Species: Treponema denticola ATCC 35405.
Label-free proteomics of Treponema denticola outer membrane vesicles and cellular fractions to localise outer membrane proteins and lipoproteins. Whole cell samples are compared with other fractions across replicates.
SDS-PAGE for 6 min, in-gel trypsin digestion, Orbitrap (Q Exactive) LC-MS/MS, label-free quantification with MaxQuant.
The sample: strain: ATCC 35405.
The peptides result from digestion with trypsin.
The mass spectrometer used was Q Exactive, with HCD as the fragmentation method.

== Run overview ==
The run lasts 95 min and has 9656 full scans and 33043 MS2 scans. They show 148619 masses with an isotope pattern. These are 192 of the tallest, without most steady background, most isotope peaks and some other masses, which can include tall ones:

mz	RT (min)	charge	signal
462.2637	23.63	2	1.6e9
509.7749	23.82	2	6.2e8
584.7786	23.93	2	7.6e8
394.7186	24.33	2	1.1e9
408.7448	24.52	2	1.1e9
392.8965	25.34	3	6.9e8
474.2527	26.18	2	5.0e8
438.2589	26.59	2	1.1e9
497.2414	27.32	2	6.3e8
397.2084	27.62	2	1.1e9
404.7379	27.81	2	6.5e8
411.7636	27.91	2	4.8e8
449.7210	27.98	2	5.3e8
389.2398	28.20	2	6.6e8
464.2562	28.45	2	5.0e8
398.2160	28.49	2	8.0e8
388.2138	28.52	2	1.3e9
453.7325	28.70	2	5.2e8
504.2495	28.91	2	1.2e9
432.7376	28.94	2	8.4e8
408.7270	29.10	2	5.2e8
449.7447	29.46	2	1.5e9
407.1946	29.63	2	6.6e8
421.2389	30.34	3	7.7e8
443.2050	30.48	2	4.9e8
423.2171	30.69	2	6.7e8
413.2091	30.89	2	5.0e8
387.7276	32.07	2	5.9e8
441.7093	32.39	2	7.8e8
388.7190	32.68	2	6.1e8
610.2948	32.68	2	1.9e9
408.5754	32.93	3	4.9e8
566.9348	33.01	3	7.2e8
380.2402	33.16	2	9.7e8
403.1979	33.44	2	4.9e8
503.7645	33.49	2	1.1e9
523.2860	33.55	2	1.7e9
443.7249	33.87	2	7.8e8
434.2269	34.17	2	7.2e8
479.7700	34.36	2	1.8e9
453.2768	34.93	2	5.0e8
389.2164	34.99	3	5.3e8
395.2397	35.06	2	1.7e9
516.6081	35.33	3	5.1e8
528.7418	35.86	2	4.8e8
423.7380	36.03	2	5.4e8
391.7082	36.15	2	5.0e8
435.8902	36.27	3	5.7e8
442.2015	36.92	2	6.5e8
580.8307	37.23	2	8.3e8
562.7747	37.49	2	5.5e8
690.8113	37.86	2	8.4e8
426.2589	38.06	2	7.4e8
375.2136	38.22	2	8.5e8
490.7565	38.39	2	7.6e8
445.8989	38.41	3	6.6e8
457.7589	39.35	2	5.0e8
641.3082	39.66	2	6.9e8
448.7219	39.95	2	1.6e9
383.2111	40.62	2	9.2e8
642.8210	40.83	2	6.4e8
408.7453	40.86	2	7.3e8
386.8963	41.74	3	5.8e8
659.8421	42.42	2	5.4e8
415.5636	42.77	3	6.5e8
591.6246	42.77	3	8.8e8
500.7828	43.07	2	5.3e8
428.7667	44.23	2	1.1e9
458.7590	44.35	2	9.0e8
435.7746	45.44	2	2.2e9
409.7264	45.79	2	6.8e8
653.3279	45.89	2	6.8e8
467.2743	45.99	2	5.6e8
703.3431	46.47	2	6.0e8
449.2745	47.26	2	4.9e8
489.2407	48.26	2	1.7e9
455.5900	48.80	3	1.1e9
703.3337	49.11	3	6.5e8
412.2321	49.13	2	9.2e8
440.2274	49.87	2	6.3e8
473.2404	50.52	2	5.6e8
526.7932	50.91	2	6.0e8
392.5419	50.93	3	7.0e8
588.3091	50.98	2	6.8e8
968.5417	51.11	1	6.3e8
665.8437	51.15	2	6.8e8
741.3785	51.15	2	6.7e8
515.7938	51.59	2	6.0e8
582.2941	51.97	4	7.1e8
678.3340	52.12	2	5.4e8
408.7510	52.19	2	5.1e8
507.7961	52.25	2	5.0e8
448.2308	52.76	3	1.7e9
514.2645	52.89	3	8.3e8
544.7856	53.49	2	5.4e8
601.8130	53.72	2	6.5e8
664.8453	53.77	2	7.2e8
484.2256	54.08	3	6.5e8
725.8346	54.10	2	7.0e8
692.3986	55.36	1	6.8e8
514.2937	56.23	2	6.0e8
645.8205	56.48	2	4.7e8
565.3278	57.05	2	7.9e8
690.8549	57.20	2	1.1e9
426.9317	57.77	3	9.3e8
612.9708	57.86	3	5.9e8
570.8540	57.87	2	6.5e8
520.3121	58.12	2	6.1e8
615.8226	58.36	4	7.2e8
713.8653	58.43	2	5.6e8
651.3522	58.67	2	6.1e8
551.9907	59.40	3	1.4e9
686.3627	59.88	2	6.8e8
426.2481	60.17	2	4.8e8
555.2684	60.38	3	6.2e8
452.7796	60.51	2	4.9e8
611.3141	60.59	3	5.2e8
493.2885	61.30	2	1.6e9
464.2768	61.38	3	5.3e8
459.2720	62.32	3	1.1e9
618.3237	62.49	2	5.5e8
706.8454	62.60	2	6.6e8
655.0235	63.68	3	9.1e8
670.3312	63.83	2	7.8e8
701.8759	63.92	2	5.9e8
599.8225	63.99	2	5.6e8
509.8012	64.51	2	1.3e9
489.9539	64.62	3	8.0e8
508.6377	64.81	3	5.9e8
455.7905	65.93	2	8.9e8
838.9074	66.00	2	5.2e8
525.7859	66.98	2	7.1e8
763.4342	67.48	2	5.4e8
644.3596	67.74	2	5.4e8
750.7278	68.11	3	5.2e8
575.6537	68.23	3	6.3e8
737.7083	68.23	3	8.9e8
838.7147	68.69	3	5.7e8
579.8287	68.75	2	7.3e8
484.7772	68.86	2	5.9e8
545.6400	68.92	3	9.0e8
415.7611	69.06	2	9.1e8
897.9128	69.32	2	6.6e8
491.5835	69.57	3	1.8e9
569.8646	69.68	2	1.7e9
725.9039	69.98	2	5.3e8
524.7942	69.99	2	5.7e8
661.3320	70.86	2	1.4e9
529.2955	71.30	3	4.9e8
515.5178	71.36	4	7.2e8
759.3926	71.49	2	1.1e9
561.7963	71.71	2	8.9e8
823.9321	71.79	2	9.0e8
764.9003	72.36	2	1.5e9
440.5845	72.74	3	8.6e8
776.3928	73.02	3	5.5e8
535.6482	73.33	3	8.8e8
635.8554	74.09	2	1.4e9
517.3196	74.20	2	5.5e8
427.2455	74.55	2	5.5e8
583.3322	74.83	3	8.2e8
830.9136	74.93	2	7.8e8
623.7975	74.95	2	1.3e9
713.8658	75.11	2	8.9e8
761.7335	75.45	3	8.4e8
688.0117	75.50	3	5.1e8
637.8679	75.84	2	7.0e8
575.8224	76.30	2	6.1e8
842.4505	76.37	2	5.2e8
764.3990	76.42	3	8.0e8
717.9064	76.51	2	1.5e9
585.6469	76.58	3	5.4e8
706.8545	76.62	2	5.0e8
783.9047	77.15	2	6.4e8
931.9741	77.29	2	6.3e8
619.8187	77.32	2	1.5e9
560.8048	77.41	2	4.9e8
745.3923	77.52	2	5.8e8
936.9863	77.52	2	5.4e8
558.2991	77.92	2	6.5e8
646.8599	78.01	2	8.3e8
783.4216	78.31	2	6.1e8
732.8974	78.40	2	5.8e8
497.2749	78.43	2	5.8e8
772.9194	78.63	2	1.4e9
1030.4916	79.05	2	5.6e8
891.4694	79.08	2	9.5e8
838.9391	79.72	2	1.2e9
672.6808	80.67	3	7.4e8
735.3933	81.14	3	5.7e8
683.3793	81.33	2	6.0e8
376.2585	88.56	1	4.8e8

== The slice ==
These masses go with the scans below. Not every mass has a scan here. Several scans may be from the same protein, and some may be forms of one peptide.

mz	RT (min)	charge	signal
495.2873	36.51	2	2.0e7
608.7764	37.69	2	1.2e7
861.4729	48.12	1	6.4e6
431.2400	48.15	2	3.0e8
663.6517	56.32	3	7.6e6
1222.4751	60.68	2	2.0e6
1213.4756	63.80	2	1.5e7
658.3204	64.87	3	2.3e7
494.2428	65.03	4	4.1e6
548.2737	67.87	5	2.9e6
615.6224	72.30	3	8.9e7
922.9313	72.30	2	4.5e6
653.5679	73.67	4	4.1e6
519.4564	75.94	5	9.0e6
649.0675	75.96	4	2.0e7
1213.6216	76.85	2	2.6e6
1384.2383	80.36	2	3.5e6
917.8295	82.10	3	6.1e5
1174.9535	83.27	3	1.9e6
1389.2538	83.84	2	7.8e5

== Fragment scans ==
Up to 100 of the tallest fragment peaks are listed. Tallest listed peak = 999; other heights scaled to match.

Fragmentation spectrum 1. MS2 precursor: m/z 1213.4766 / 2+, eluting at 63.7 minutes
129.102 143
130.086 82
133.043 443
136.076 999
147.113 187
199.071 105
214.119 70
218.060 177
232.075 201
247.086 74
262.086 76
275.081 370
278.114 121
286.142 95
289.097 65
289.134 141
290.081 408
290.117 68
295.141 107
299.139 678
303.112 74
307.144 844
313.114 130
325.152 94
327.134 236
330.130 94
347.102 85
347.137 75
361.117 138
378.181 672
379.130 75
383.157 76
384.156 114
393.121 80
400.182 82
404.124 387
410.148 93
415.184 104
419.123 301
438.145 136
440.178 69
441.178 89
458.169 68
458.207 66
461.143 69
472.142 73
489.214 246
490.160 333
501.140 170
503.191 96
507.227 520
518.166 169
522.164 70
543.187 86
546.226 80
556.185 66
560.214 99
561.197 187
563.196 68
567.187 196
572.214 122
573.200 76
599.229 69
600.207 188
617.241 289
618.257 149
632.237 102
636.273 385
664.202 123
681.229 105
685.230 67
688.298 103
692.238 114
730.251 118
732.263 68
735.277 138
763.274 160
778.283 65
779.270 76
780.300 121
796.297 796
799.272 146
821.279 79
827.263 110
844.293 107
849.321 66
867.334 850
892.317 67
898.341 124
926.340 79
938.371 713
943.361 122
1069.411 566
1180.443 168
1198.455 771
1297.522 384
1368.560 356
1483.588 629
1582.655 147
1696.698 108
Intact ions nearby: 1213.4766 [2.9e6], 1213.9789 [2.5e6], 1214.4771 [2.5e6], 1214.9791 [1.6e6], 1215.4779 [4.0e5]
Annotation:
y1 +K: 147.11
y2 +C(+57.02): 307.14
y3 +A: 378.18
y4 +E: 507.23
y6 +C(+57.02)E: 796.30
y7 +A: 867.33
y8 +A: 938.37
y9 +M: 1069.41
y10 +E: 1198.46
y11 +V: 1297.52
y12 +A: 1368.56
y13 +D: 1483.59
y14 +V: 1582.66
y15 +N: 1696.70
b2 +YY: 327.13
b3 +G: 384.16
b4 +G: 441.18
b6 +C(+57.02)E: 730.25
b7 +N: 844.29
b8 +V: 943.36
y1-H2O: 129.10
y1-NH3: 130.09
y2-H2O: 289.13
y2-NH3: 290.12
y4-H2O: 489.21
y5-H2O: 618.26
y6-H2O: 778.28
y6-NH3: 779.27
y7-H2O: 849.32
y10-H2O: 1180.44
b7-NH3: 827.26
b8-NH3: 926.34
a2: 299.14
int. NV: 214.12
int. GC(+57.02): 218.06
int. AC(+57.02): 232.08
int. C(+57.02)E-CO: 262.09
int. GGC(+57.02): 275.08
int. YGG: 278.11
int. VDA: 286.14
int. C(+57.02)E: 290.08
int. AAC(+57.02): 303.11
int. EEA: 330.13
int. GC(+57.02)E: 347.10
int. AC(+57.02)E: 361.12
int. NVDA: 400.18
int. C(+57.02)EN: 404.12
int. DAVE: 415.18
int. C(+57.02)EE: 419.12
int. YGGC(+57.02): 438.15
int. GC(+57.02)EN: 461.14
int. AC(+57.02)EE: 490.16
int. C(+57.02)ENV: 503.19
imm. C(cam): 133.04
imm. Y: 136.08
Interpretation: YYGGC(+57.02)ENVDAVEMAAC(+57.02)EEAC(+57.02)K [99%]

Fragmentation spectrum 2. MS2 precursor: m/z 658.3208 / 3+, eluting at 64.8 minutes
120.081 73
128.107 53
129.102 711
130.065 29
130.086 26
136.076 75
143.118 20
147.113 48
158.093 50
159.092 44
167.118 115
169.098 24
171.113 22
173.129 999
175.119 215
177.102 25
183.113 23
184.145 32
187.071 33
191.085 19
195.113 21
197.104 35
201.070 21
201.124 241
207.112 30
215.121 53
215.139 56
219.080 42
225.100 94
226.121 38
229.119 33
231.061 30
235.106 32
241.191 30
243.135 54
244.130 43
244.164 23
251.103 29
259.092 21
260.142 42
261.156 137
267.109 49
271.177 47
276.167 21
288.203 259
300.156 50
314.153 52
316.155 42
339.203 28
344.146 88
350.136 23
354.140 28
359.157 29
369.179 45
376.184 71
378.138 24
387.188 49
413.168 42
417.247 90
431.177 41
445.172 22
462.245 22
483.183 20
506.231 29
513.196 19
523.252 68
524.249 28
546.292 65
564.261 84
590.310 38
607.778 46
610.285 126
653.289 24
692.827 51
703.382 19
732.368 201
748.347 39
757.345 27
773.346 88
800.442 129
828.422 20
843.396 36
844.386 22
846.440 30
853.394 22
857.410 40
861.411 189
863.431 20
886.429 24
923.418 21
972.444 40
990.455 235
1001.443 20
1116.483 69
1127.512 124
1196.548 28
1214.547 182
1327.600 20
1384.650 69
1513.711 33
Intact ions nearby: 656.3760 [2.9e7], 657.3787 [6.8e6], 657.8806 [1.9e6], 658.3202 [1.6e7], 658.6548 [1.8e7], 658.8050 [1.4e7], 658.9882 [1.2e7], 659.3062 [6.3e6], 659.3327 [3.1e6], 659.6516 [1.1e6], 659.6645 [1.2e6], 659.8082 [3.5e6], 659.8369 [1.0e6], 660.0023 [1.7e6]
Annotation:
y1 +R: 175.12
y2 +L: 288.20
y3 +E: 417.25
y4 +E: 546.29
y5 +W: 732.37
y6 +E: 861.41
y7 +E: 990.46
y8 +H: 1127.51
y8(2+): 564.26
y9 +S: 1214.55
y9(2+): 607.78
y11 +GL: 1384.65
y11(2+): 692.83
y12(2+) +E: 757.35
y14(2+) +SL: 857.41
b2 +KM: 260.14
b8: 846.44
y1-NH3: 158.09
y2-NH3: 271.18
y6-H2O: 843.40
y6-NH3: 844.39
y7-H2O: 972.44
y12-H2O(2+): 748.35
int. LEG: 300.16
int. SHE: 354.14
int. SLEG: 387.19
int. EEW: 445.17
int. SHEE: 483.18
imm. W: 159.09
Interpretation: KMSLEGLSHEEWEELR [99%]
Probably mixed in: SIDDLYSFDNK/2 at m/z 658.80, with y1 147.11, b2 201.12, y2 261.16, y3 376.18, b4 431.18, y4 523.25, y5 610.29, y6 773.35, y7 886.43, y9 1116.48

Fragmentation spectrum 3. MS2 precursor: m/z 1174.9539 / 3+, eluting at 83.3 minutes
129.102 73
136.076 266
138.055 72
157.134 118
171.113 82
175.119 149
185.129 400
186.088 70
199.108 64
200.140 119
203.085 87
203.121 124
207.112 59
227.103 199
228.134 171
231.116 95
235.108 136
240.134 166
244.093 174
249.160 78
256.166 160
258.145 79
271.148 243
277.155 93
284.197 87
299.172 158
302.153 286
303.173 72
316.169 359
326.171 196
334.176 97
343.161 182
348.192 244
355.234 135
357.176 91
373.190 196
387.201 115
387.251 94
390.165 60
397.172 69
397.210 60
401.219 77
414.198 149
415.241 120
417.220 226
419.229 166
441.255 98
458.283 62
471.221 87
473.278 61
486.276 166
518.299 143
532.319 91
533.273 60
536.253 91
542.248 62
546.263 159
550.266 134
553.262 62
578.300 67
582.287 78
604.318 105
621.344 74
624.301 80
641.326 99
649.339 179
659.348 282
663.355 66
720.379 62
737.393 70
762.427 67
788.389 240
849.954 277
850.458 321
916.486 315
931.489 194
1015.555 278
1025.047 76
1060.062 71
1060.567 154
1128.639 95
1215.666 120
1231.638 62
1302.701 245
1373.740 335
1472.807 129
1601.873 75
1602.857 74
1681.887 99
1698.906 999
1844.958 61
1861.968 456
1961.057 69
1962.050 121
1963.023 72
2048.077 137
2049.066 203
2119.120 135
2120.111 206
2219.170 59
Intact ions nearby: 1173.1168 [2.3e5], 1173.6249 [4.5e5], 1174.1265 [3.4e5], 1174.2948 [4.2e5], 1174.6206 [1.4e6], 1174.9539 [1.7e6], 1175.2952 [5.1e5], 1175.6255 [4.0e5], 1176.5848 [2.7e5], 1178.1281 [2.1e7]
Annotation:
y1 +R: 175.12
y3 +NQ: 417.22
y4 +E: 546.26
y5 +I: 659.35
y6 +E: 788.39
y7 +K: 916.49
y8 +V: 1015.56
y9 +I: 1128.64
y10 +S: 1215.67
y11 +S: 1302.70
y12 +A: 1373.74
y13 +V: 1472.81
y15 +PE: 1698.91
y15(2+): 849.95
y16 +Y: 1861.97
y16(2+): 931.49
y17 +V: 1961.06
y18 +S: 2048.08
y19 +A: 2119.12
y19(2+): 1060.06
b2 +LA: 185.13
b3 +M: 316.17
b4 +V: 415.24
b5 +A: 486.28
b6 +Y: 649.34
b7 +L: 762.43
b21: 2219.17
y15-NH3: 1681.89
y16-NH3: 1844.96
a2: 157.13
a5: 458.28
a6: 621.34
int. VA: 171.11
int. AN: 186.09
int. PE-CO: 199.11
int. NL-CO: 200.14
int. AM: 203.09
int. MV-CO: 203.12
int. AY-CO: 207.11
int. PE: 227.10
int. NL: 228.13
int. MV: 231.12
int. AY: 235.11
int. KE-H2O: 240.13
int. DQ: 244.09
int. YL-CO: 249.16
int. KE: 258.15
int. YL: 277.16
int. LAN: 299.17
int. AMV: 302.15
int. PEV: 326.17
int. VAY: 334.18
int. NLD: 343.16
int. AYL: 348.19
int. LDQ: 357.18
int. AMVA: 373.19
int. YPE: 390.17
int. PEVA: 397.21
int. ANLD: 414.20
int. AYLA: 419.23
int. NLDQ: 471.22
imm. Y: 136.08
y15(2+) iso1: 850.46
y19(2+) iso1: 1060.57
y17 iso1: 1962.05
y18 iso1: 2049.07
y19 iso1: 2120.11
Interpretation: LAMVAYLANLDQVASVYPEVASSIVKEIENQR via the M+2 peak [98%]

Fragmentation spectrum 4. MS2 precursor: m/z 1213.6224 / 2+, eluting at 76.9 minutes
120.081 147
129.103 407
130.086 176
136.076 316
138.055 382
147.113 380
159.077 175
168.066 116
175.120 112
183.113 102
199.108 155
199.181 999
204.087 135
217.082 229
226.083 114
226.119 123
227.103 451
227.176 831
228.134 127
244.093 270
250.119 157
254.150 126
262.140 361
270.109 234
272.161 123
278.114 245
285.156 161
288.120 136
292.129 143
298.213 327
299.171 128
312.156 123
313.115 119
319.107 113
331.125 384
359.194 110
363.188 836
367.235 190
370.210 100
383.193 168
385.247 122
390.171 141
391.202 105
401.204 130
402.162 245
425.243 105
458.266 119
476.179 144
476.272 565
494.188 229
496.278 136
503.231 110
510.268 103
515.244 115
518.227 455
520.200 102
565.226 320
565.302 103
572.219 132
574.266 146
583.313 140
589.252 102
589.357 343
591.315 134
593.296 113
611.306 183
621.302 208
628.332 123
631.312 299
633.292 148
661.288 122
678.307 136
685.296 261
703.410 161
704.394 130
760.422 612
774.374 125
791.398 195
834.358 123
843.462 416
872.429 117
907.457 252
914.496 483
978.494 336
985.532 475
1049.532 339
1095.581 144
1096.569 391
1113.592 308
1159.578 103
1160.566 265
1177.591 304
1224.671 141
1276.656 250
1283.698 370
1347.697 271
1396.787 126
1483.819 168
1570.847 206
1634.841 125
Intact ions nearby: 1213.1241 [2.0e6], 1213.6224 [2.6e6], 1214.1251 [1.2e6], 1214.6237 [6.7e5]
Annotation:
y1 +K: 147.11
y2 +D: 262.14
y3 +T: 363.19
y4 +L: 476.27
y5 +L: 589.36
y7 +GN: 760.42
y8 +M(+15.99): 907.46
y9 +A: 978.49
y10 +A: 1049.53
y11 +Q: 1177.59
y12 +V: 1276.66
y13 +A: 1347.70
y16 +SSL: 1634.84
b2 +LI: 227.18
b3 +A: 298.21
b4 +S: 385.25
b6 +EN: 628.33
b7 +Y: 791.40
y1-H2O: 129.10
y1-NH3: 130.09
y4-H2O: 458.27
y8-CH4SO: 843.46
y9-CH4SO: 914.50
y10-CH4SO: 985.53
y11-CH4SO: 1113.59
y11-H2O: 1159.58
y11-NH3: 1160.57
y13-CH4SO: 1283.70
y14-CH4SO: 1396.79
y15-CH4SO: 1483.82
y16-CH4SO: 1570.85
b4-H2O: 367.24
b5-H2O: 496.28
b6-NH3: 611.31
b7-NH3: 774.37
a2: 199.18
int. AS: 159.08
int. SE: 217.08
int. EN-H2O: 226.08
int. VQ: 228.13
int. EN: 244.09
int. NY-CO: 250.12
int. IAS-H2O: 254.15
int. ASE-H2O: 270.11
int. IAS: 272.16
int. NY: 278.11
int. GNL: 285.16
int. ASE: 288.12
int. AVQ: 299.17
int. SEN-H2O: 313.12
int. M(+15.99)GN: 319.11
int. SEN: 331.13
int. SSLA: 359.19
int. AVQA: 370.21
int. IASE: 401.20
int. ASEN: 402.16
int. SENY: 494.19
imm. Y: 136.08
Interpretation: LIASENYSSLAVQAAM(+15.99)GNLLTDK via the M+1 peak [99%]

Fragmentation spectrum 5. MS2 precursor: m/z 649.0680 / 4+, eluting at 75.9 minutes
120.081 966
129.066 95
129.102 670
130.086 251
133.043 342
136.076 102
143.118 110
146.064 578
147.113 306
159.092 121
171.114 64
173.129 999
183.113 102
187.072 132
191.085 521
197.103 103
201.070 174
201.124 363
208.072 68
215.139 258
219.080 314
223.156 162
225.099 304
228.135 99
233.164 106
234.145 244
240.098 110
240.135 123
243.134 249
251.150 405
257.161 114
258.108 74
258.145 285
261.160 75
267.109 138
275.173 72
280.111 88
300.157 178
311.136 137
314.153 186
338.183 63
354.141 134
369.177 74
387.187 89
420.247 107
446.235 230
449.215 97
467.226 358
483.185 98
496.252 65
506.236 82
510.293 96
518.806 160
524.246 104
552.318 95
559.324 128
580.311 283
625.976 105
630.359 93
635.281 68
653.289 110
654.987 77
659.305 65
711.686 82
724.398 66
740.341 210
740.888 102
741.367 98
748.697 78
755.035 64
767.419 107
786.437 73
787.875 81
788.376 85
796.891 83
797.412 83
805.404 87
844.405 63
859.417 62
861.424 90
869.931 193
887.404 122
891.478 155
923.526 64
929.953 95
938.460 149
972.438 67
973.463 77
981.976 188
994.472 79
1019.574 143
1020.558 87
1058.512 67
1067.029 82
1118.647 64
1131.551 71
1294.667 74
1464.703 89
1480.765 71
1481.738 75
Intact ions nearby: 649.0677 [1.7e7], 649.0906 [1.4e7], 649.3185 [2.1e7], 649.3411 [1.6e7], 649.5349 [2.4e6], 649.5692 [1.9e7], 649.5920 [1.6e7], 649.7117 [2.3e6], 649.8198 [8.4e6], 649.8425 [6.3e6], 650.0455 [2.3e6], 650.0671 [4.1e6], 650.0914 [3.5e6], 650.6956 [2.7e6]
Annotation:
y1 +K: 147.11
y2 +Q: 275.17
y4 +GN: 446.24
y5 +L: 559.32
y6 +A: 630.36
y7 +H: 767.42
y8 +R: 923.53
y9(2+) +L: 518.81
y12 +WEE: 1480.77
y12(2+): 740.89
y13(2+) +E: 805.40
y14(2+) +E: 869.93
y15(2+) +H: 938.46
y15(3+): 625.98
y16(2+) +S: 981.98
y16(3+): 654.99
y18(2+) +GL: 1067.03
y18(3+): 711.69
y19(2+) +E: 1131.55
b2 +MS: 219.08
y1-H2O: 129.10
y1-NH3: 130.09
y2-H2O: 257.16
y2-NH3: 258.15
y9-NH3: 1019.57
y9-NH3(2+): 510.29
y13-NH3(2+): 796.89
y14-NH3(2+): 861.42
y15-NH3(2+): 929.95
y18-NH3(2+): 1058.51
b2-H2O: 201.07
b3-H2O: 314.15
a2: 191.09
int. LEG: 300.16
int. LSH: 338.18
int. SHE: 354.14
int. SLEG: 387.19
int. LSHE: 467.23
int. SHEE: 483.19
imm. W: 159.09
Interpretation: MSLEGLSHEEWEELRHALGNQK [99%]

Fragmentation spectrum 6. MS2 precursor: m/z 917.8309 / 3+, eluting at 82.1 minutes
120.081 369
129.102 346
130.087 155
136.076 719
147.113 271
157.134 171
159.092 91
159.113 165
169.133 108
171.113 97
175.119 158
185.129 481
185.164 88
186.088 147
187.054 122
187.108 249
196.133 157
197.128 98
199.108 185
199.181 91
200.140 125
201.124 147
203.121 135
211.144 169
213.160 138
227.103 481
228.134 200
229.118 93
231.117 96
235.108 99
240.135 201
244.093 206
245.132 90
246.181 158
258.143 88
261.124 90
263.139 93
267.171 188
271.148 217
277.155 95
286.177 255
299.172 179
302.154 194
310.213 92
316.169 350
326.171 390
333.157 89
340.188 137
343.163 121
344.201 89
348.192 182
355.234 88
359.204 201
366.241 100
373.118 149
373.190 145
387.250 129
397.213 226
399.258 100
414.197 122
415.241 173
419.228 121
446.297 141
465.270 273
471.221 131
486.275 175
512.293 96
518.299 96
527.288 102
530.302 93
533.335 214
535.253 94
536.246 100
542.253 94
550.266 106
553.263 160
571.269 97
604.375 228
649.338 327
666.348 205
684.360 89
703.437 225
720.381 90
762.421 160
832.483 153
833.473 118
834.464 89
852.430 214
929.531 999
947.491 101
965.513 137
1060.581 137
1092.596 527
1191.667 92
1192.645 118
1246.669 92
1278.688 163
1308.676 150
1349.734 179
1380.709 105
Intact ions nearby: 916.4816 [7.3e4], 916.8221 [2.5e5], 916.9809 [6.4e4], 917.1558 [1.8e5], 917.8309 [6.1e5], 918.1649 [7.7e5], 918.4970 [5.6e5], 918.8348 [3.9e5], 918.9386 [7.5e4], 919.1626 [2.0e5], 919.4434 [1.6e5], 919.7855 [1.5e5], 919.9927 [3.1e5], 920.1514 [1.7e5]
Annotation:
y1 +K: 147.11
y2 +V: 246.18
y4 +SI: 446.30
y5 +S: 533.34
y5(2+): 267.17
y6 +A: 604.38
y7 +V: 703.44
y8 +E: 832.48
y9 +P: 929.53
y9(2+): 465.27
y10 +Y: 1092.60
y11 +V: 1191.67
y12 +S: 1278.69
y13 +A: 1349.73
b2 +LA: 185.13
b3 +M: 316.17
b4 +V: 415.24
b5 +A: 486.28
b6 +Y: 649.34
b7 +L: 762.42
b8 +A: 833.47
b9 +N: 947.49
b10 +L: 1060.58
y1-H2O: 129.10
y1-NH3: 130.09
a2: 157.13
int. VAS-H2O: 240.14
int. VAS: 258.14
int. LAN: 299.17
int. AMV: 302.15
int. PEV: 326.17
int. NLD: 343.16
int. AYL: 348.19
int. AMVA: 373.19
int. ANLD: 414.20
int. AYLA: 419.23
int. NLDQ: 471.22
int. PEVASS: 571.27
imm. Y: 136.08
Interpretation: LAMVAYLANLDQVASVYPEVASSIVK [99%]
Probably mixed in: SVVLMVLGDDITQGMNIIGAHIDSPR/3 at m/z 917.81, with y1 175.12, b2 187.11, b3 286.18, y3 359.20, b4 399.26, b5 530.30, y8 852.43, y9 965.51, y11 1192.65, y13 1380.71

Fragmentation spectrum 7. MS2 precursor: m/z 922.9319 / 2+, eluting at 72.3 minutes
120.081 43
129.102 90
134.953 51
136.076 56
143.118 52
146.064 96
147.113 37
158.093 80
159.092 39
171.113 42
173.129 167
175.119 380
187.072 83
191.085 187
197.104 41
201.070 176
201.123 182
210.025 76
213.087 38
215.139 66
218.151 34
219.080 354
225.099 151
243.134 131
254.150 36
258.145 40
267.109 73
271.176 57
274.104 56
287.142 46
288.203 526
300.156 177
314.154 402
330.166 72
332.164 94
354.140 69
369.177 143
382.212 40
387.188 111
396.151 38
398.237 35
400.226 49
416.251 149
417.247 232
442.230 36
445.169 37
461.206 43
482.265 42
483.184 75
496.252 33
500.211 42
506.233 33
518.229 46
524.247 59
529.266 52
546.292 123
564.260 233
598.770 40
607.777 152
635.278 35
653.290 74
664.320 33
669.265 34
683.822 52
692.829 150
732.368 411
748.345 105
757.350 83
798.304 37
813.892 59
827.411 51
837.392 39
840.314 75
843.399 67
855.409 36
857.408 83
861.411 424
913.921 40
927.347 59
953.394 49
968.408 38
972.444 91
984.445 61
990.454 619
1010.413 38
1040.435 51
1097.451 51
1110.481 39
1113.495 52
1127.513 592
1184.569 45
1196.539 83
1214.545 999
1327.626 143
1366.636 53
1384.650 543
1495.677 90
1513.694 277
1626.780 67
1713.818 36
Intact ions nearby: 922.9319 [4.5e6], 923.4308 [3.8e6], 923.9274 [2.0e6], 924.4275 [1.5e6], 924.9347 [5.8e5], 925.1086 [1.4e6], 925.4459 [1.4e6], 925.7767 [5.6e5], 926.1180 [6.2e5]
Relative to scan 2, the neutral mass is about 128.09 Da lighter. Recurring here: scan 2's y8, y8(2+), y9, y9(2+), y11, y11(2+), y12(2+) and y14(2+).
Annotation:
y1 +R: 175.12
y2 +L: 288.20
y3 +E: 417.25
y4 +E: 546.29
y5 +W: 732.37
y6 +E: 861.41
y7 +E: 990.45
y8 +H: 1127.51
y8(2+): 564.26
y9 +S: 1214.55
y9(2+): 607.78
y10 +L: 1327.63
y10(2+): 664.32
y11 +G: 1384.65
y11(2+): 692.83
y12 +E: 1513.69
y12(2+): 757.35
y13 +L: 1626.78
y13(2+): 813.89
y14 +S: 1713.82
y14(2+): 857.41
b2 +MS: 219.08
b3 +L: 332.16
b4 +E: 461.21
b5 +G: 518.23
b8 +LSH: 855.41
b9 +E: 984.45
b10 +E: 1113.50
y1-NH3: 158.09
y2-NH3: 271.18
y4-NH3: 529.27
y6-H2O: 843.40
y7-H2O: 972.44
y8-NH3: 1110.48
y9-H2O: 1196.54
y9-H2O(2+): 598.77
y11-H2O: 1366.64
y11-H2O(2+): 683.82
y12-H2O: 1495.68
y12-H2O(2+): 748.35
b2-H2O: 201.07
b3-H2O: 314.15
b8-H2O: 837.39
a2: 191.09
a8: 827.41
precursor-H2O(2+): 913.92
int. GL-CO: 143.12
int. GL: 171.11
int. SL-CO: 173.13
int. EG: 187.07
int. SH-CO: 197.10
int. SL: 201.12
int. LE-CO: 215.14
int. SH: 225.10
int. LE: 243.13
int. GLS: 258.15
int. HE: 267.11
int. LEG: 300.16
int. SLE: 330.17
int. SHE: 354.14
int. SLEG: 387.19
int. HEE: 396.15
int. EEW: 445.17
int. SHEE: 483.18
imm. W: 159.09
Interpretation: MSLEGLSHEEWEELR [99%]

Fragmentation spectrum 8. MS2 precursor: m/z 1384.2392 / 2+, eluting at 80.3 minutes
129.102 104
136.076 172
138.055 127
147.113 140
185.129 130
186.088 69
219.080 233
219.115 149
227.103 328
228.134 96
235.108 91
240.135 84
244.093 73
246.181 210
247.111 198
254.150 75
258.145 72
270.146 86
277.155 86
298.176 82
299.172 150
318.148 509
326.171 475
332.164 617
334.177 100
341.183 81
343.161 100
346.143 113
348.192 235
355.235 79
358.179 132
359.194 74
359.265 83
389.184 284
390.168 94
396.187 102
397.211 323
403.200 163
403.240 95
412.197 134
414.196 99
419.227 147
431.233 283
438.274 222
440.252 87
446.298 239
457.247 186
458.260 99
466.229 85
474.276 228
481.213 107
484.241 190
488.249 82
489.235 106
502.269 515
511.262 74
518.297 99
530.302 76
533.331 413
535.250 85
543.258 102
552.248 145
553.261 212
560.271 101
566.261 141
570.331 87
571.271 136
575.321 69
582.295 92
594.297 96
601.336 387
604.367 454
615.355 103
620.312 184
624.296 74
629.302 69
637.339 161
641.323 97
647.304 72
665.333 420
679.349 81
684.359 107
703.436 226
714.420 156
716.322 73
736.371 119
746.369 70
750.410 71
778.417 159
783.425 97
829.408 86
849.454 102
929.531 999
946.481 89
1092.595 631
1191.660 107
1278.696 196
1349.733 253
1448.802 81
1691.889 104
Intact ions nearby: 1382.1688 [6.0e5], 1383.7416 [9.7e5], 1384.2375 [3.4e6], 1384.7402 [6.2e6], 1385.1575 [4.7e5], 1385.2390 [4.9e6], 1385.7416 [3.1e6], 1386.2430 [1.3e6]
Against scan 6, this peptide measures about 15.99 Da heavier. Recurring here: scan 6's y5, y6, y7, y9, y10, y11, y12 and y13. Shifted by that mass: that scan's b3 to 332.16, b4 to 431.23, b5 to 502.27, b6 to 665.33, b7 to 778.42.
Annotation:
y1 +K: 147.11
y2 +V: 246.18
y3 +I: 359.27
y4 +S: 446.30
y5 +S: 533.33
y6 +A: 604.37
y7 +V: 703.44
y9 +PE: 929.53
y10 +Y: 1092.60
y11 +V: 1191.66
y12 +S: 1278.70
y13 +A: 1349.73
y14 +V: 1448.80
y16 +DQ: 1691.89
b2 +LA: 185.13
b3 +M(+15.99): 332.16
b4 +V: 431.23
b5 +A: 502.27
b6 +Y: 665.33
b7 +L: 778.42
b8 +A: 849.45
y1-H2O: 129.10
b5-CH4SO: 438.27
b6-CH4SO: 601.34
b7-CH4SO: 714.42
a4: 403.24
a5: 474.28
a6: 637.34
int. VAS-H2O: 240.14
int. VAS: 258.15
int. LAN: 299.17
int. AM(+15.99)V: 318.15
int. PEV: 326.17
int. VAY: 334.18
int. NLD: 343.16
int. AYL: 348.19
int. ASSI: 359.19
int. AM(+15.99)VA: 389.18
int. YPE: 390.17
int. PEVA: 397.21
int. ANLD: 414.20
int. AYLA: 419.23
int. M(+15.99)VAY: 481.21
int. PEVAS: 484.24
int. VYPE: 489.24
int. PEVASS: 571.27
imm. Y: 136.08
Interpretation: LAM(+15.99)VAYLANLDQVASVYPEVASSIVK [99%]

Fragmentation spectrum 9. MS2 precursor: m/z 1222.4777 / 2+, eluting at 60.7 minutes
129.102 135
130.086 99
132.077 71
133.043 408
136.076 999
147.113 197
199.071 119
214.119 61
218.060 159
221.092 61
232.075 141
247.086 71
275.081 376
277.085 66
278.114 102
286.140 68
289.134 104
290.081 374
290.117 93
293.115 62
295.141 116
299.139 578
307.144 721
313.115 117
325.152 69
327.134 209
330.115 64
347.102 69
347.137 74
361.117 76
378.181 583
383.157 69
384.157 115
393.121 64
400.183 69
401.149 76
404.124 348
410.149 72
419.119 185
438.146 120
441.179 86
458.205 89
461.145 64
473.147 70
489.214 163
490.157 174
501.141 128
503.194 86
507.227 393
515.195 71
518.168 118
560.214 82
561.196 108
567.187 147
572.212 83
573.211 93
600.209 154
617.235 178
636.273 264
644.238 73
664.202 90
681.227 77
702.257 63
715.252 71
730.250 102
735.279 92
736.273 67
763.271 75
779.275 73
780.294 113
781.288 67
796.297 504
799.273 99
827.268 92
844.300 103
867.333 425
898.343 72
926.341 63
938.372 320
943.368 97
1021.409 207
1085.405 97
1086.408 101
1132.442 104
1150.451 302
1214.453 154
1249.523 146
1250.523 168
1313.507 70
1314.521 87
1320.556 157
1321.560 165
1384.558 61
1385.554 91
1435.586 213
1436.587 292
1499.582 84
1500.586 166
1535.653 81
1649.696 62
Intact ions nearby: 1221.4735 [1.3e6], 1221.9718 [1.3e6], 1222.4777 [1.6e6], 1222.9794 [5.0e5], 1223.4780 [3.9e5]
Annotation:
y1 +K: 147.11
y2 +C(+57.02): 307.14
y3 +A: 378.18
y4 +E: 507.23
y5 +E: 636.27
y6 +C(+57.02): 796.30
y7 +A: 867.33
y8 +A: 938.37
y9 +M(+15.99): 1085.41
y10 +E: 1214.45
y11 +V: 1313.51
y12 +A: 1384.56
y13 +D: 1499.58
b2 +YY: 327.13
b3 +G: 384.16
b4 +G: 441.18
b6 +C(+57.02)E: 730.25
b7 +N: 844.30
b8 +V: 943.37
y1-H2O: 129.10
y1-NH3: 130.09
y2-H2O: 289.13
y2-NH3: 290.12
y4-H2O: 489.21
y6-NH3: 779.28
y9-CH4SO: 1021.41
y10-CH4SO: 1150.45
y11-CH4SO: 1249.52
y12-CH4SO: 1320.56
y13-CH4SO: 1435.59
b7-NH3: 827.27
b8-NH3: 926.34
a2: 299.14
a6: 702.26
int. NV: 214.12
int. GC(+57.02): 218.06
int. YG: 221.09
int. AC(+57.02): 232.08
int. GGC(+57.02): 275.08
int. EM(+15.99): 277.09
int. YGG: 278.11
int. VDA: 286.14
int. C(+57.02)E: 290.08
int. GC(+57.02)E: 347.10
int. AC(+57.02)E: 361.12
int. NVDA: 400.18
int. C(+57.02)EN: 404.12
int. YGGC(+57.02): 438.15
int. GC(+57.02)EN: 461.15
int. C(+57.02)ENV: 503.19
imm. C(cam): 133.04
imm. Y: 136.08
y9 iso1: 1086.41
y11-CH4SO iso1: 1250.52
y11 iso1: 1314.52
y12-CH4SO iso1: 1321.56
y12 iso1: 1385.55
y13-CH4SO iso1: 1436.59
y13 iso1: 1500.59
Interpretation: YYGGC(+57.02)ENVDAVEM(+15.99)AAC(+57.02)EEAC(+57.02)K via the M+2 peak [99%]

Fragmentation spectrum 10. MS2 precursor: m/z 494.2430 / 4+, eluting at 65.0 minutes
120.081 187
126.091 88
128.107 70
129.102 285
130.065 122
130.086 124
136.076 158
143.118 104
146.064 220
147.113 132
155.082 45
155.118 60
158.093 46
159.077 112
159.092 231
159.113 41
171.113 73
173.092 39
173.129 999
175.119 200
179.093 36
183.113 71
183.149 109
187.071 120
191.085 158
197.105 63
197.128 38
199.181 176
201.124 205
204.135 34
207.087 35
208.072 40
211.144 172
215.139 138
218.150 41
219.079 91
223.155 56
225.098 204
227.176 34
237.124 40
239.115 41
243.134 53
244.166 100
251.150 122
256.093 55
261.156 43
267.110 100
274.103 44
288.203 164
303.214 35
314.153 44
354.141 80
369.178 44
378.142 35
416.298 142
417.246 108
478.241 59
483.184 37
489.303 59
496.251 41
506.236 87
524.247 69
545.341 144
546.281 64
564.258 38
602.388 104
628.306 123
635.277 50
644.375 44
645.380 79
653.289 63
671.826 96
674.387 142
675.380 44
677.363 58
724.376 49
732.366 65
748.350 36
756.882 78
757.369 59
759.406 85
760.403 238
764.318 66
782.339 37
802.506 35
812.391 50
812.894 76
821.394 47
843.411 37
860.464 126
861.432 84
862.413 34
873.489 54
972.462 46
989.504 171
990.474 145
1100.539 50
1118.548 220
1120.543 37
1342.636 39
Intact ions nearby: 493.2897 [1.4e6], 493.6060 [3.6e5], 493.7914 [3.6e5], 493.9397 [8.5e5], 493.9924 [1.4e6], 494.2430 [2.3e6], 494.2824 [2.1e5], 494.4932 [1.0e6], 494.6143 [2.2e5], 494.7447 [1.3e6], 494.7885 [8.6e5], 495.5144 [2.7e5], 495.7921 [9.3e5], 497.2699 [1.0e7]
Annotation: no assignments
Interpretation: no reliable match

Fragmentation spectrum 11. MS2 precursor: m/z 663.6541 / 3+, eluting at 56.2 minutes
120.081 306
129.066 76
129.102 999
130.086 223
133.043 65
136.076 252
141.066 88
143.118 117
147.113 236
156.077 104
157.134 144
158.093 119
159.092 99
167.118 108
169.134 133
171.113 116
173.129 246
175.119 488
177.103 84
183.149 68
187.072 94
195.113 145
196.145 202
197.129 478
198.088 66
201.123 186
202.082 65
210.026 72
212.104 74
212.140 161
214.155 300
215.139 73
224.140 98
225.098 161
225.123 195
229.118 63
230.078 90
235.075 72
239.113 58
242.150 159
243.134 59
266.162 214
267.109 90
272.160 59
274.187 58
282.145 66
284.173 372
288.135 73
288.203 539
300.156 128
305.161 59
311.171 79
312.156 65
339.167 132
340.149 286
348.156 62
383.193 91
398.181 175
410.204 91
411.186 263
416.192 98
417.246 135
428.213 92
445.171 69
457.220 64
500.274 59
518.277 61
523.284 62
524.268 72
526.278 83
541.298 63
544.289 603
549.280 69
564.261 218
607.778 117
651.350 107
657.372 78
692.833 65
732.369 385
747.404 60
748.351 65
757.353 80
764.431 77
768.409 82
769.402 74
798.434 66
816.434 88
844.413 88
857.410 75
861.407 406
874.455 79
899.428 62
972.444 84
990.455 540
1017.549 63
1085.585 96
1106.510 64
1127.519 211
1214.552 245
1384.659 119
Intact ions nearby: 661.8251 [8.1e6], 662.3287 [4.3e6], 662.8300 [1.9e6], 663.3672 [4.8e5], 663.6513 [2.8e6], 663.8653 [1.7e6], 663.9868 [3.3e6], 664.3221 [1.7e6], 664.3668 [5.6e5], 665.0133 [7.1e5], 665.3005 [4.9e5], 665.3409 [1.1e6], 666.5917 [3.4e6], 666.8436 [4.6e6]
Relative to scan 2, this peptide measures about 16.00 Da heavier. Shared peaks include scan 2's y8, y8(2+), y9, y9(2+), y11, y11(2+), y12(2+) and y14(2+).
Annotation:
y1 +R: 175.12
y2 +L: 288.20
y3 +E: 417.25
y5 +WE: 732.37
y6 +E: 861.41
y7 +E: 990.46
y8 +H: 1127.52
y8(2+): 564.26
y9 +S: 1214.55
y9(2+): 607.78
y11 +GL: 1384.66
y11(2+): 692.83
y12(2+) +E: 757.35
y14(2+) +SL: 857.41
y1-NH3: 158.09
y7-H2O: 972.44
y12-H2O(2+): 748.35
b2-CH4SO: 212.14
b5-CH4SO: 541.30
b8-CH4SO: 798.43
int. LEG-H2O: 282.15
int. LEG: 300.16
int. EEW: 445.17
imm. W: 159.09
Interpretation: KM(+15.99)SLEGLSHEEWEELR [99%]

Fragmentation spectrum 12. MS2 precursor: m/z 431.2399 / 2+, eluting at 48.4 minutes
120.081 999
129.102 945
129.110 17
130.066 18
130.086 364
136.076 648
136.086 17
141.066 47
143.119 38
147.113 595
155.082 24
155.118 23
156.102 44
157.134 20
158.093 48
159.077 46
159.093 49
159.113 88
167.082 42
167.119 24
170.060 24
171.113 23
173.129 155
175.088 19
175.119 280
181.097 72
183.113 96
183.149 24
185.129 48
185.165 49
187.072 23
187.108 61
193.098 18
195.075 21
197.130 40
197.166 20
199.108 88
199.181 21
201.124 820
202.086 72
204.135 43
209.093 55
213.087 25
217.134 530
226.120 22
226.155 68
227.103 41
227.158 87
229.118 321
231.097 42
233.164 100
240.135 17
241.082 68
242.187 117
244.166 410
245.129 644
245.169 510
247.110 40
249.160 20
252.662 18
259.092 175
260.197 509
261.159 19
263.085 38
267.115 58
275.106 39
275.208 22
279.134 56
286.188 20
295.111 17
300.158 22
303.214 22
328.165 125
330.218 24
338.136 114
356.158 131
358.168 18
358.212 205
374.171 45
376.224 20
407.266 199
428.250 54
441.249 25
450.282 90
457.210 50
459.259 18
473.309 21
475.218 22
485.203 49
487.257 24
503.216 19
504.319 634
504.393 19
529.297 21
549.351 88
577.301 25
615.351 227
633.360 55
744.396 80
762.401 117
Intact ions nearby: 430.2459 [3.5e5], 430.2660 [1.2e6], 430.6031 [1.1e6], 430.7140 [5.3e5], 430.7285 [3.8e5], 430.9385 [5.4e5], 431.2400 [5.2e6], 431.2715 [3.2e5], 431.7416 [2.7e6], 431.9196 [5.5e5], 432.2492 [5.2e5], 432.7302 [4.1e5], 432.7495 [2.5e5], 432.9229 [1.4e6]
Annotation:
y1 +K: 147.11
y2 +L: 260.20
y3 +F: 407.27
y4 +P: 504.32
y4(2+): 252.66
y5 +E: 633.36
y6 +E: 762.40
b2 +VE: 229.12
y1-H2O: 129.10
y1-NH3: 130.09
y2-H2O: 242.19
y5-H2O: 615.35
y6-H2O: 744.40
a2: 201.12
int. EPF-H2O: 356.16
int. PFL: 358.21
int. EPF: 374.17
int. EPFL: 487.26
int. EEPF: 503.22
imm. F: 120.08
Interpretation: VEEPFLK [99%]

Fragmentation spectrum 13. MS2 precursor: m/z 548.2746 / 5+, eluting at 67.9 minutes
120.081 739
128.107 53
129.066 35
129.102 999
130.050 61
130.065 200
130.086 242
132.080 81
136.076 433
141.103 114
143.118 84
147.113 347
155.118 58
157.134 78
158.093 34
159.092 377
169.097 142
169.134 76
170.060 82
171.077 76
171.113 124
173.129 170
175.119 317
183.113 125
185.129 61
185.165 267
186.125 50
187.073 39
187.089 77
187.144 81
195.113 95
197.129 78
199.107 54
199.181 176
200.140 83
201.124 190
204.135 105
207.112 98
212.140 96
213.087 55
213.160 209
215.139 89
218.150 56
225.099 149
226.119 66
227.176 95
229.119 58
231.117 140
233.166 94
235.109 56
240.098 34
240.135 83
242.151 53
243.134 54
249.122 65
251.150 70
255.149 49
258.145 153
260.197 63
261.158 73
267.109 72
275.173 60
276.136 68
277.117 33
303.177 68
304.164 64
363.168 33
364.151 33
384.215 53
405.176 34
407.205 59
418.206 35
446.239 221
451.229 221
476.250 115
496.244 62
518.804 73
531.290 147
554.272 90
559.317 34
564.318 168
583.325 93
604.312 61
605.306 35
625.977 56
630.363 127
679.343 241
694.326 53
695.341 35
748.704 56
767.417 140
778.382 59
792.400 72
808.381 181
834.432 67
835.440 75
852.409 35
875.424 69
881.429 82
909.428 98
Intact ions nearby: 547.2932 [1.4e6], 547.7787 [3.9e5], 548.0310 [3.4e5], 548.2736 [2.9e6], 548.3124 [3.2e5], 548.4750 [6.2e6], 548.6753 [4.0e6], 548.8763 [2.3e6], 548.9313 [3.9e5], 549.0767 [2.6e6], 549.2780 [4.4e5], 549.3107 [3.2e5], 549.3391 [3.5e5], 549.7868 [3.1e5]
Relative to scan 5, the neutral mass is about 144.09 Da heavier. The peaks in common include that scan's y1, y2, y4, y5, y6, y7, y9(2+) and y15(3+). Shifted by that mass: scan 5's b2 to 363.17 (b3 here).
Annotation:
y1 +K: 147.11
y2 +Q: 275.17
y3(2+) +N: 195.11
y4 +G: 446.24
y5 +L: 559.32
y6 +A: 630.36
y7 +H: 767.42
y7(2+): 384.22
y9(2+) +LR: 518.80
y10(2+) +E: 583.33
y15(3+): 625.98
y20(3+): 792.40
b2 +KM(+15.99): 276.14
b3 +S: 363.17
b4 +L: 476.25
b5 +E: 605.31
y1-H2O: 129.10
y1-NH3: 130.09
y2-NH3: 258.15
b2-CH4SO: 212.14
int. ALG: 242.15
imm. W: 159.09
Interpretation: KM(+15.99)SLEGLSHEEWEELRHALGNQK [99%]

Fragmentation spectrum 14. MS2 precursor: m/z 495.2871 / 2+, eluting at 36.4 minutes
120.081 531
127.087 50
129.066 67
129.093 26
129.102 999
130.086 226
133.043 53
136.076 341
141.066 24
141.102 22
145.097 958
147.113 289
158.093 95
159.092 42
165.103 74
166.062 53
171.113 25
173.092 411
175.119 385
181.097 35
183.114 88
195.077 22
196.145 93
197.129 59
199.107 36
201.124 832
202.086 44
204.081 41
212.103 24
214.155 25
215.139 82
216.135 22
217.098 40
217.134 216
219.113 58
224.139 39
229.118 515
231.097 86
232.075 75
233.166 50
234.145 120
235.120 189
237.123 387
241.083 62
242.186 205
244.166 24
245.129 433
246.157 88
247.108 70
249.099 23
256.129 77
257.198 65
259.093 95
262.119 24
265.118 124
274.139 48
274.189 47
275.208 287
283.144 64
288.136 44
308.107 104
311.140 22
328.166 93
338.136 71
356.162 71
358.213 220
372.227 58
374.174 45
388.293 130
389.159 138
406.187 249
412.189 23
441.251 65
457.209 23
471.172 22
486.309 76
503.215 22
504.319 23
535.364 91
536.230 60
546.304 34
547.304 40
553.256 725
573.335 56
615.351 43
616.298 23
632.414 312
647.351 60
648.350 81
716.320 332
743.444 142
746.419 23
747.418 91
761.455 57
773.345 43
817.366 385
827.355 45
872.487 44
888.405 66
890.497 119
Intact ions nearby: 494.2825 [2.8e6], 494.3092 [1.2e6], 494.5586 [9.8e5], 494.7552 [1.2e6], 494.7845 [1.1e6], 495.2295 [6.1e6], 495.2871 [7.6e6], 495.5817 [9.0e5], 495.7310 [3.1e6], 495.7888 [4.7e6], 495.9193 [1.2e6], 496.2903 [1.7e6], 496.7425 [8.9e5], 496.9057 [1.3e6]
Relative to scan 12, this peptide measures about 128.09 Da heavier. Shared peaks include that scan's b2 and y1. Moved by the same mass: scan 12's y2 to 388.29 (y3 here), y3 to 535.36 (y4 here), y4 to 632.41 (y5 here), y5 to 761.46 (y6 here), y6 to 890.50 (y7 here).
Annotation:
y1 +K: 147.11
y2 +K: 275.21
y3 +L: 388.29
y4 +F: 535.36
y5 +P: 632.41
y6 +E: 761.46
y7 +E: 890.50
b2 +VE: 229.12
y1-H2O: 129.10
y1-NH3: 130.09
y2-H2O: 257.20
y6-H2O: 743.44
y6-H2O(2+): 372.23
y7-H2O: 872.49
a2: 201.12
int. EPF-H2O: 356.16
int. PFL: 358.21
int. EPF: 374.17
int. PFLK: 486.31
int. EEPF: 503.22
imm. F: 120.08
Interpretation: VEEPFLKK [99%]

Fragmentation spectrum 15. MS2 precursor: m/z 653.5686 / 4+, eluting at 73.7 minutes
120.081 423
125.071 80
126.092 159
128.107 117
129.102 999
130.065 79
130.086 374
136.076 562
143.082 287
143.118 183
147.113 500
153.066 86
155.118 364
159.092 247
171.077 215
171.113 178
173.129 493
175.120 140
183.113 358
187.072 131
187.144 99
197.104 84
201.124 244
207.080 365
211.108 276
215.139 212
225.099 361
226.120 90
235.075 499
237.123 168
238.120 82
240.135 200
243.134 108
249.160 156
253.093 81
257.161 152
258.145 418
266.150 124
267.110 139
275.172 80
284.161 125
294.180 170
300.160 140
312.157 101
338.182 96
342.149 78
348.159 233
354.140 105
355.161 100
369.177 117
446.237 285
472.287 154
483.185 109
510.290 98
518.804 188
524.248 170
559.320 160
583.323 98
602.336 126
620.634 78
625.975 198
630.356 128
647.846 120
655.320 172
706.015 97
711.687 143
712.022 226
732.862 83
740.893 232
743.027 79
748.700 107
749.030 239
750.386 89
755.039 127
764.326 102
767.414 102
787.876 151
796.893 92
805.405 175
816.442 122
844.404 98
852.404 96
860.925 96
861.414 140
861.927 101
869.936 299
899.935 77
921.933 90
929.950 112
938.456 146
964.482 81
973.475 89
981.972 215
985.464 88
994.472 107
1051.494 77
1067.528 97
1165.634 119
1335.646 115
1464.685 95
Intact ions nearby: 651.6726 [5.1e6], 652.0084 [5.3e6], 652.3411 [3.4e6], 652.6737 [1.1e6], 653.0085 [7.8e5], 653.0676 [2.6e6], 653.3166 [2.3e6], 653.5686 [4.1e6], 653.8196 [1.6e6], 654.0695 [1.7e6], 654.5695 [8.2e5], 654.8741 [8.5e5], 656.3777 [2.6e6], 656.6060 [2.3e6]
Annotation:
y1 +K: 147.11
y2 +Q: 275.17
y4 +GN: 446.24
y5 +L: 559.32
y6 +A: 630.36
y7 +H: 767.41
y9(2+) +LR: 518.80
y10 +E: 1165.63
y10(2+): 583.32
y11(2+) +E: 647.85
y12(2+) +W: 740.89
y13(2+) +E: 805.41
y14(2+) +E: 869.94
y15(2+) +H: 938.46
y15(3+): 625.98
y16(2+) +S: 981.97
y18(3+) +GL: 711.69
b2 +M(+15.99)S: 235.08
b3 +L: 348.16
b15(2+): 921.93
y1-H2O: 129.10
y1-NH3: 130.09
y2-H2O: 257.16
y2-NH3: 258.15
y7-NH3: 750.39
y9-NH3(2+): 510.29
y13-NH3(2+): 796.89
y14-H2O(2+): 860.93
y14-NH3(2+): 861.41
y15-NH3(2+): 929.95
y16-NH3(2+): 973.48
b2-CH4SO: 171.08
b3-CH4SO: 284.16
a2: 207.08
int. LSH: 338.18
int. SHE: 354.14
int. SHEE: 483.19
imm. W: 159.09
y18(3+) iso1: 712.02
Interpretation: M(+15.99)SLEGLSHEEWEELRHALGNQK via the M+2 peak [99%]

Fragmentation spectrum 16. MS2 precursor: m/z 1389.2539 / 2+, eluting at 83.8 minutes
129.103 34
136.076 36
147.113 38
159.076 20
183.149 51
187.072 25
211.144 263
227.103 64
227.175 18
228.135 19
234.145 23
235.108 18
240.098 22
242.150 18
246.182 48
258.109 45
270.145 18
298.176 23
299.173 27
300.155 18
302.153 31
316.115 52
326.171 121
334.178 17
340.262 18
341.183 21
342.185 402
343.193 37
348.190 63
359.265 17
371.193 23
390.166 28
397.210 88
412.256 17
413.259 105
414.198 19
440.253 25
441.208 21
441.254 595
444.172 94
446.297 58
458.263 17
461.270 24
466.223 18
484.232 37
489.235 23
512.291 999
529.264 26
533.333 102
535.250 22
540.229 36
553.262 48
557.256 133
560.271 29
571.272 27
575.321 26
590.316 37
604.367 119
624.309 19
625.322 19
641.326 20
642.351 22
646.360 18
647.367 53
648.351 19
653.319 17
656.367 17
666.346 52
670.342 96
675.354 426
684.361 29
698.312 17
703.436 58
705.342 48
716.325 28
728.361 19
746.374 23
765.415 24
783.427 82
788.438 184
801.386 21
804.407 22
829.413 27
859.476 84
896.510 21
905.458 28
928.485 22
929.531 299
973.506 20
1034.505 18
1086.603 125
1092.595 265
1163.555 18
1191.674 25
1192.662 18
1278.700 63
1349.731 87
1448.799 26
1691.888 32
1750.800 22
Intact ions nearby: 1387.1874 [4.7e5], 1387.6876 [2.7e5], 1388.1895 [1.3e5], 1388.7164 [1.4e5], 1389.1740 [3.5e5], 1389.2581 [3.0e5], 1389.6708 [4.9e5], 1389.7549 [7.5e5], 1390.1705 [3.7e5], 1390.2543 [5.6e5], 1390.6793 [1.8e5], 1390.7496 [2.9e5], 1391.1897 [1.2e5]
Against scan 6, the neutral mass is about 26.02 Da heavier. The peaks in common include scan 6's y5, y6, y7, y9, y10, y11, y12 and y13. Moved by the same mass: scan 6's b2 to 211.14, b3 to 342.19, b4 to 441.25, b5 to 512.29, b6 to 675.35.
Annotation:
y1 +K: 147.11
y2 +V: 246.18
y3 +I: 359.27
y4 +S: 446.30
y5 +S: 533.33
y6 +A: 604.37
y7 +V: 703.44
y9 +PE: 929.53
y10 +Y: 1092.60
y11 +V: 1191.67
y12 +S: 1278.70
y13 +A: 1349.73
y14 +V: 1448.80
y16 +DQ: 1691.89
b2 +(+26.02)-LA: 211.14
b3 +M: 342.19
b4 +V: 441.25
b5 +A: 512.29
b6 +Y: 675.35
b7 +L: 788.44
b8 +A: 859.48
b10 +NL: 1086.60
y1-H2O: 129.10
a2: 183.15
a4: 413.26
int. AS: 159.08
int. PE: 227.10
int. NL: 228.14
int. AY: 235.11
int. LAN: 299.17
int. EVA: 300.16
int. AMV: 302.15
int. PEV: 326.17
int. VAY: 334.18
int. AYL: 348.19
int. YPE: 390.17
int. PEVA: 397.21
int. LANL: 412.26
int. ANLD: 414.20
int. VYPE: 489.24
int. PEVASS: 571.27
imm. Y: 136.08
Interpretation: (+26.02)-LAMVAYLANLDQVASVYPEVASSIVK [90%]

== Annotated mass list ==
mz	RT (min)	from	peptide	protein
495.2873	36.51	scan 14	VEEPFLKK	glyA
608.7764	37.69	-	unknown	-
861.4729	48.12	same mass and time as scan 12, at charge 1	VEEPFLK	glyA
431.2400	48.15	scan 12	VEEPFLK	glyA
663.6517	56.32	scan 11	KM(+15.99)SLEGLSHEEWEELR	glyA
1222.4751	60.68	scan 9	YYGGC(+57.02)ENVDAVEM(+15.99)AAC(+57.02)EEAC(+57.02)K via the M+2 peak	glyA
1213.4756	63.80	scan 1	YYGGC(+57.02)ENVDAVEMAAC(+57.02)EEAC(+57.02)K	glyA
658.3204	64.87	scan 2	KMSLEGLSHEEWEELR	glyA
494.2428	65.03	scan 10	unknown	-
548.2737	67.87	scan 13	KM(+15.99)SLEGLSHEEWEELRHALGNQK	glyA
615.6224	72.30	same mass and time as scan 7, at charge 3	MSLEGLSHEEWEELR	glyA
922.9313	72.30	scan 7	MSLEGLSHEEWEELR	glyA
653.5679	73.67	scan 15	M(+15.99)SLEGLSHEEWEELRHALGNQK via the M+2 peak	glyA
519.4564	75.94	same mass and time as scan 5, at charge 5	MSLEGLSHEEWEELRHALGNQK	glyA
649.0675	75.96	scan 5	MSLEGLSHEEWEELRHALGNQK	glyA
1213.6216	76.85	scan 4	LIASENYSSLAVQAAM(+15.99)GNLLTDK via the M+1 peak	glyA
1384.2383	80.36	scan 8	LAM(+15.99)VAYLANLDQVASVYPEVASSIVK	glyA
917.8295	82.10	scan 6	LAMVAYLANLDQVASVYPEVASSIVK	glyA
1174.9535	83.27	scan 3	LAMVAYLANLDQVASVYPEVASSIVKEIENQR via the M+2 peak	glyA
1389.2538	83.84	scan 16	(+26.02)-LAMVAYLANLDQVASVYPEVASSIVK	glyA

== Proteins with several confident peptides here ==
- Scans 1, 2, 3, 4, 5, 6, 7, 8, 9, 11, 12, 13, 14, 15 and 16: 10 peptides of Serine hydroxymethyltransferase (glyA, Q73JA7). These scans cover residues 18-49, 54-76, 86-106, 136-143 and 154-176 of its 506 residues.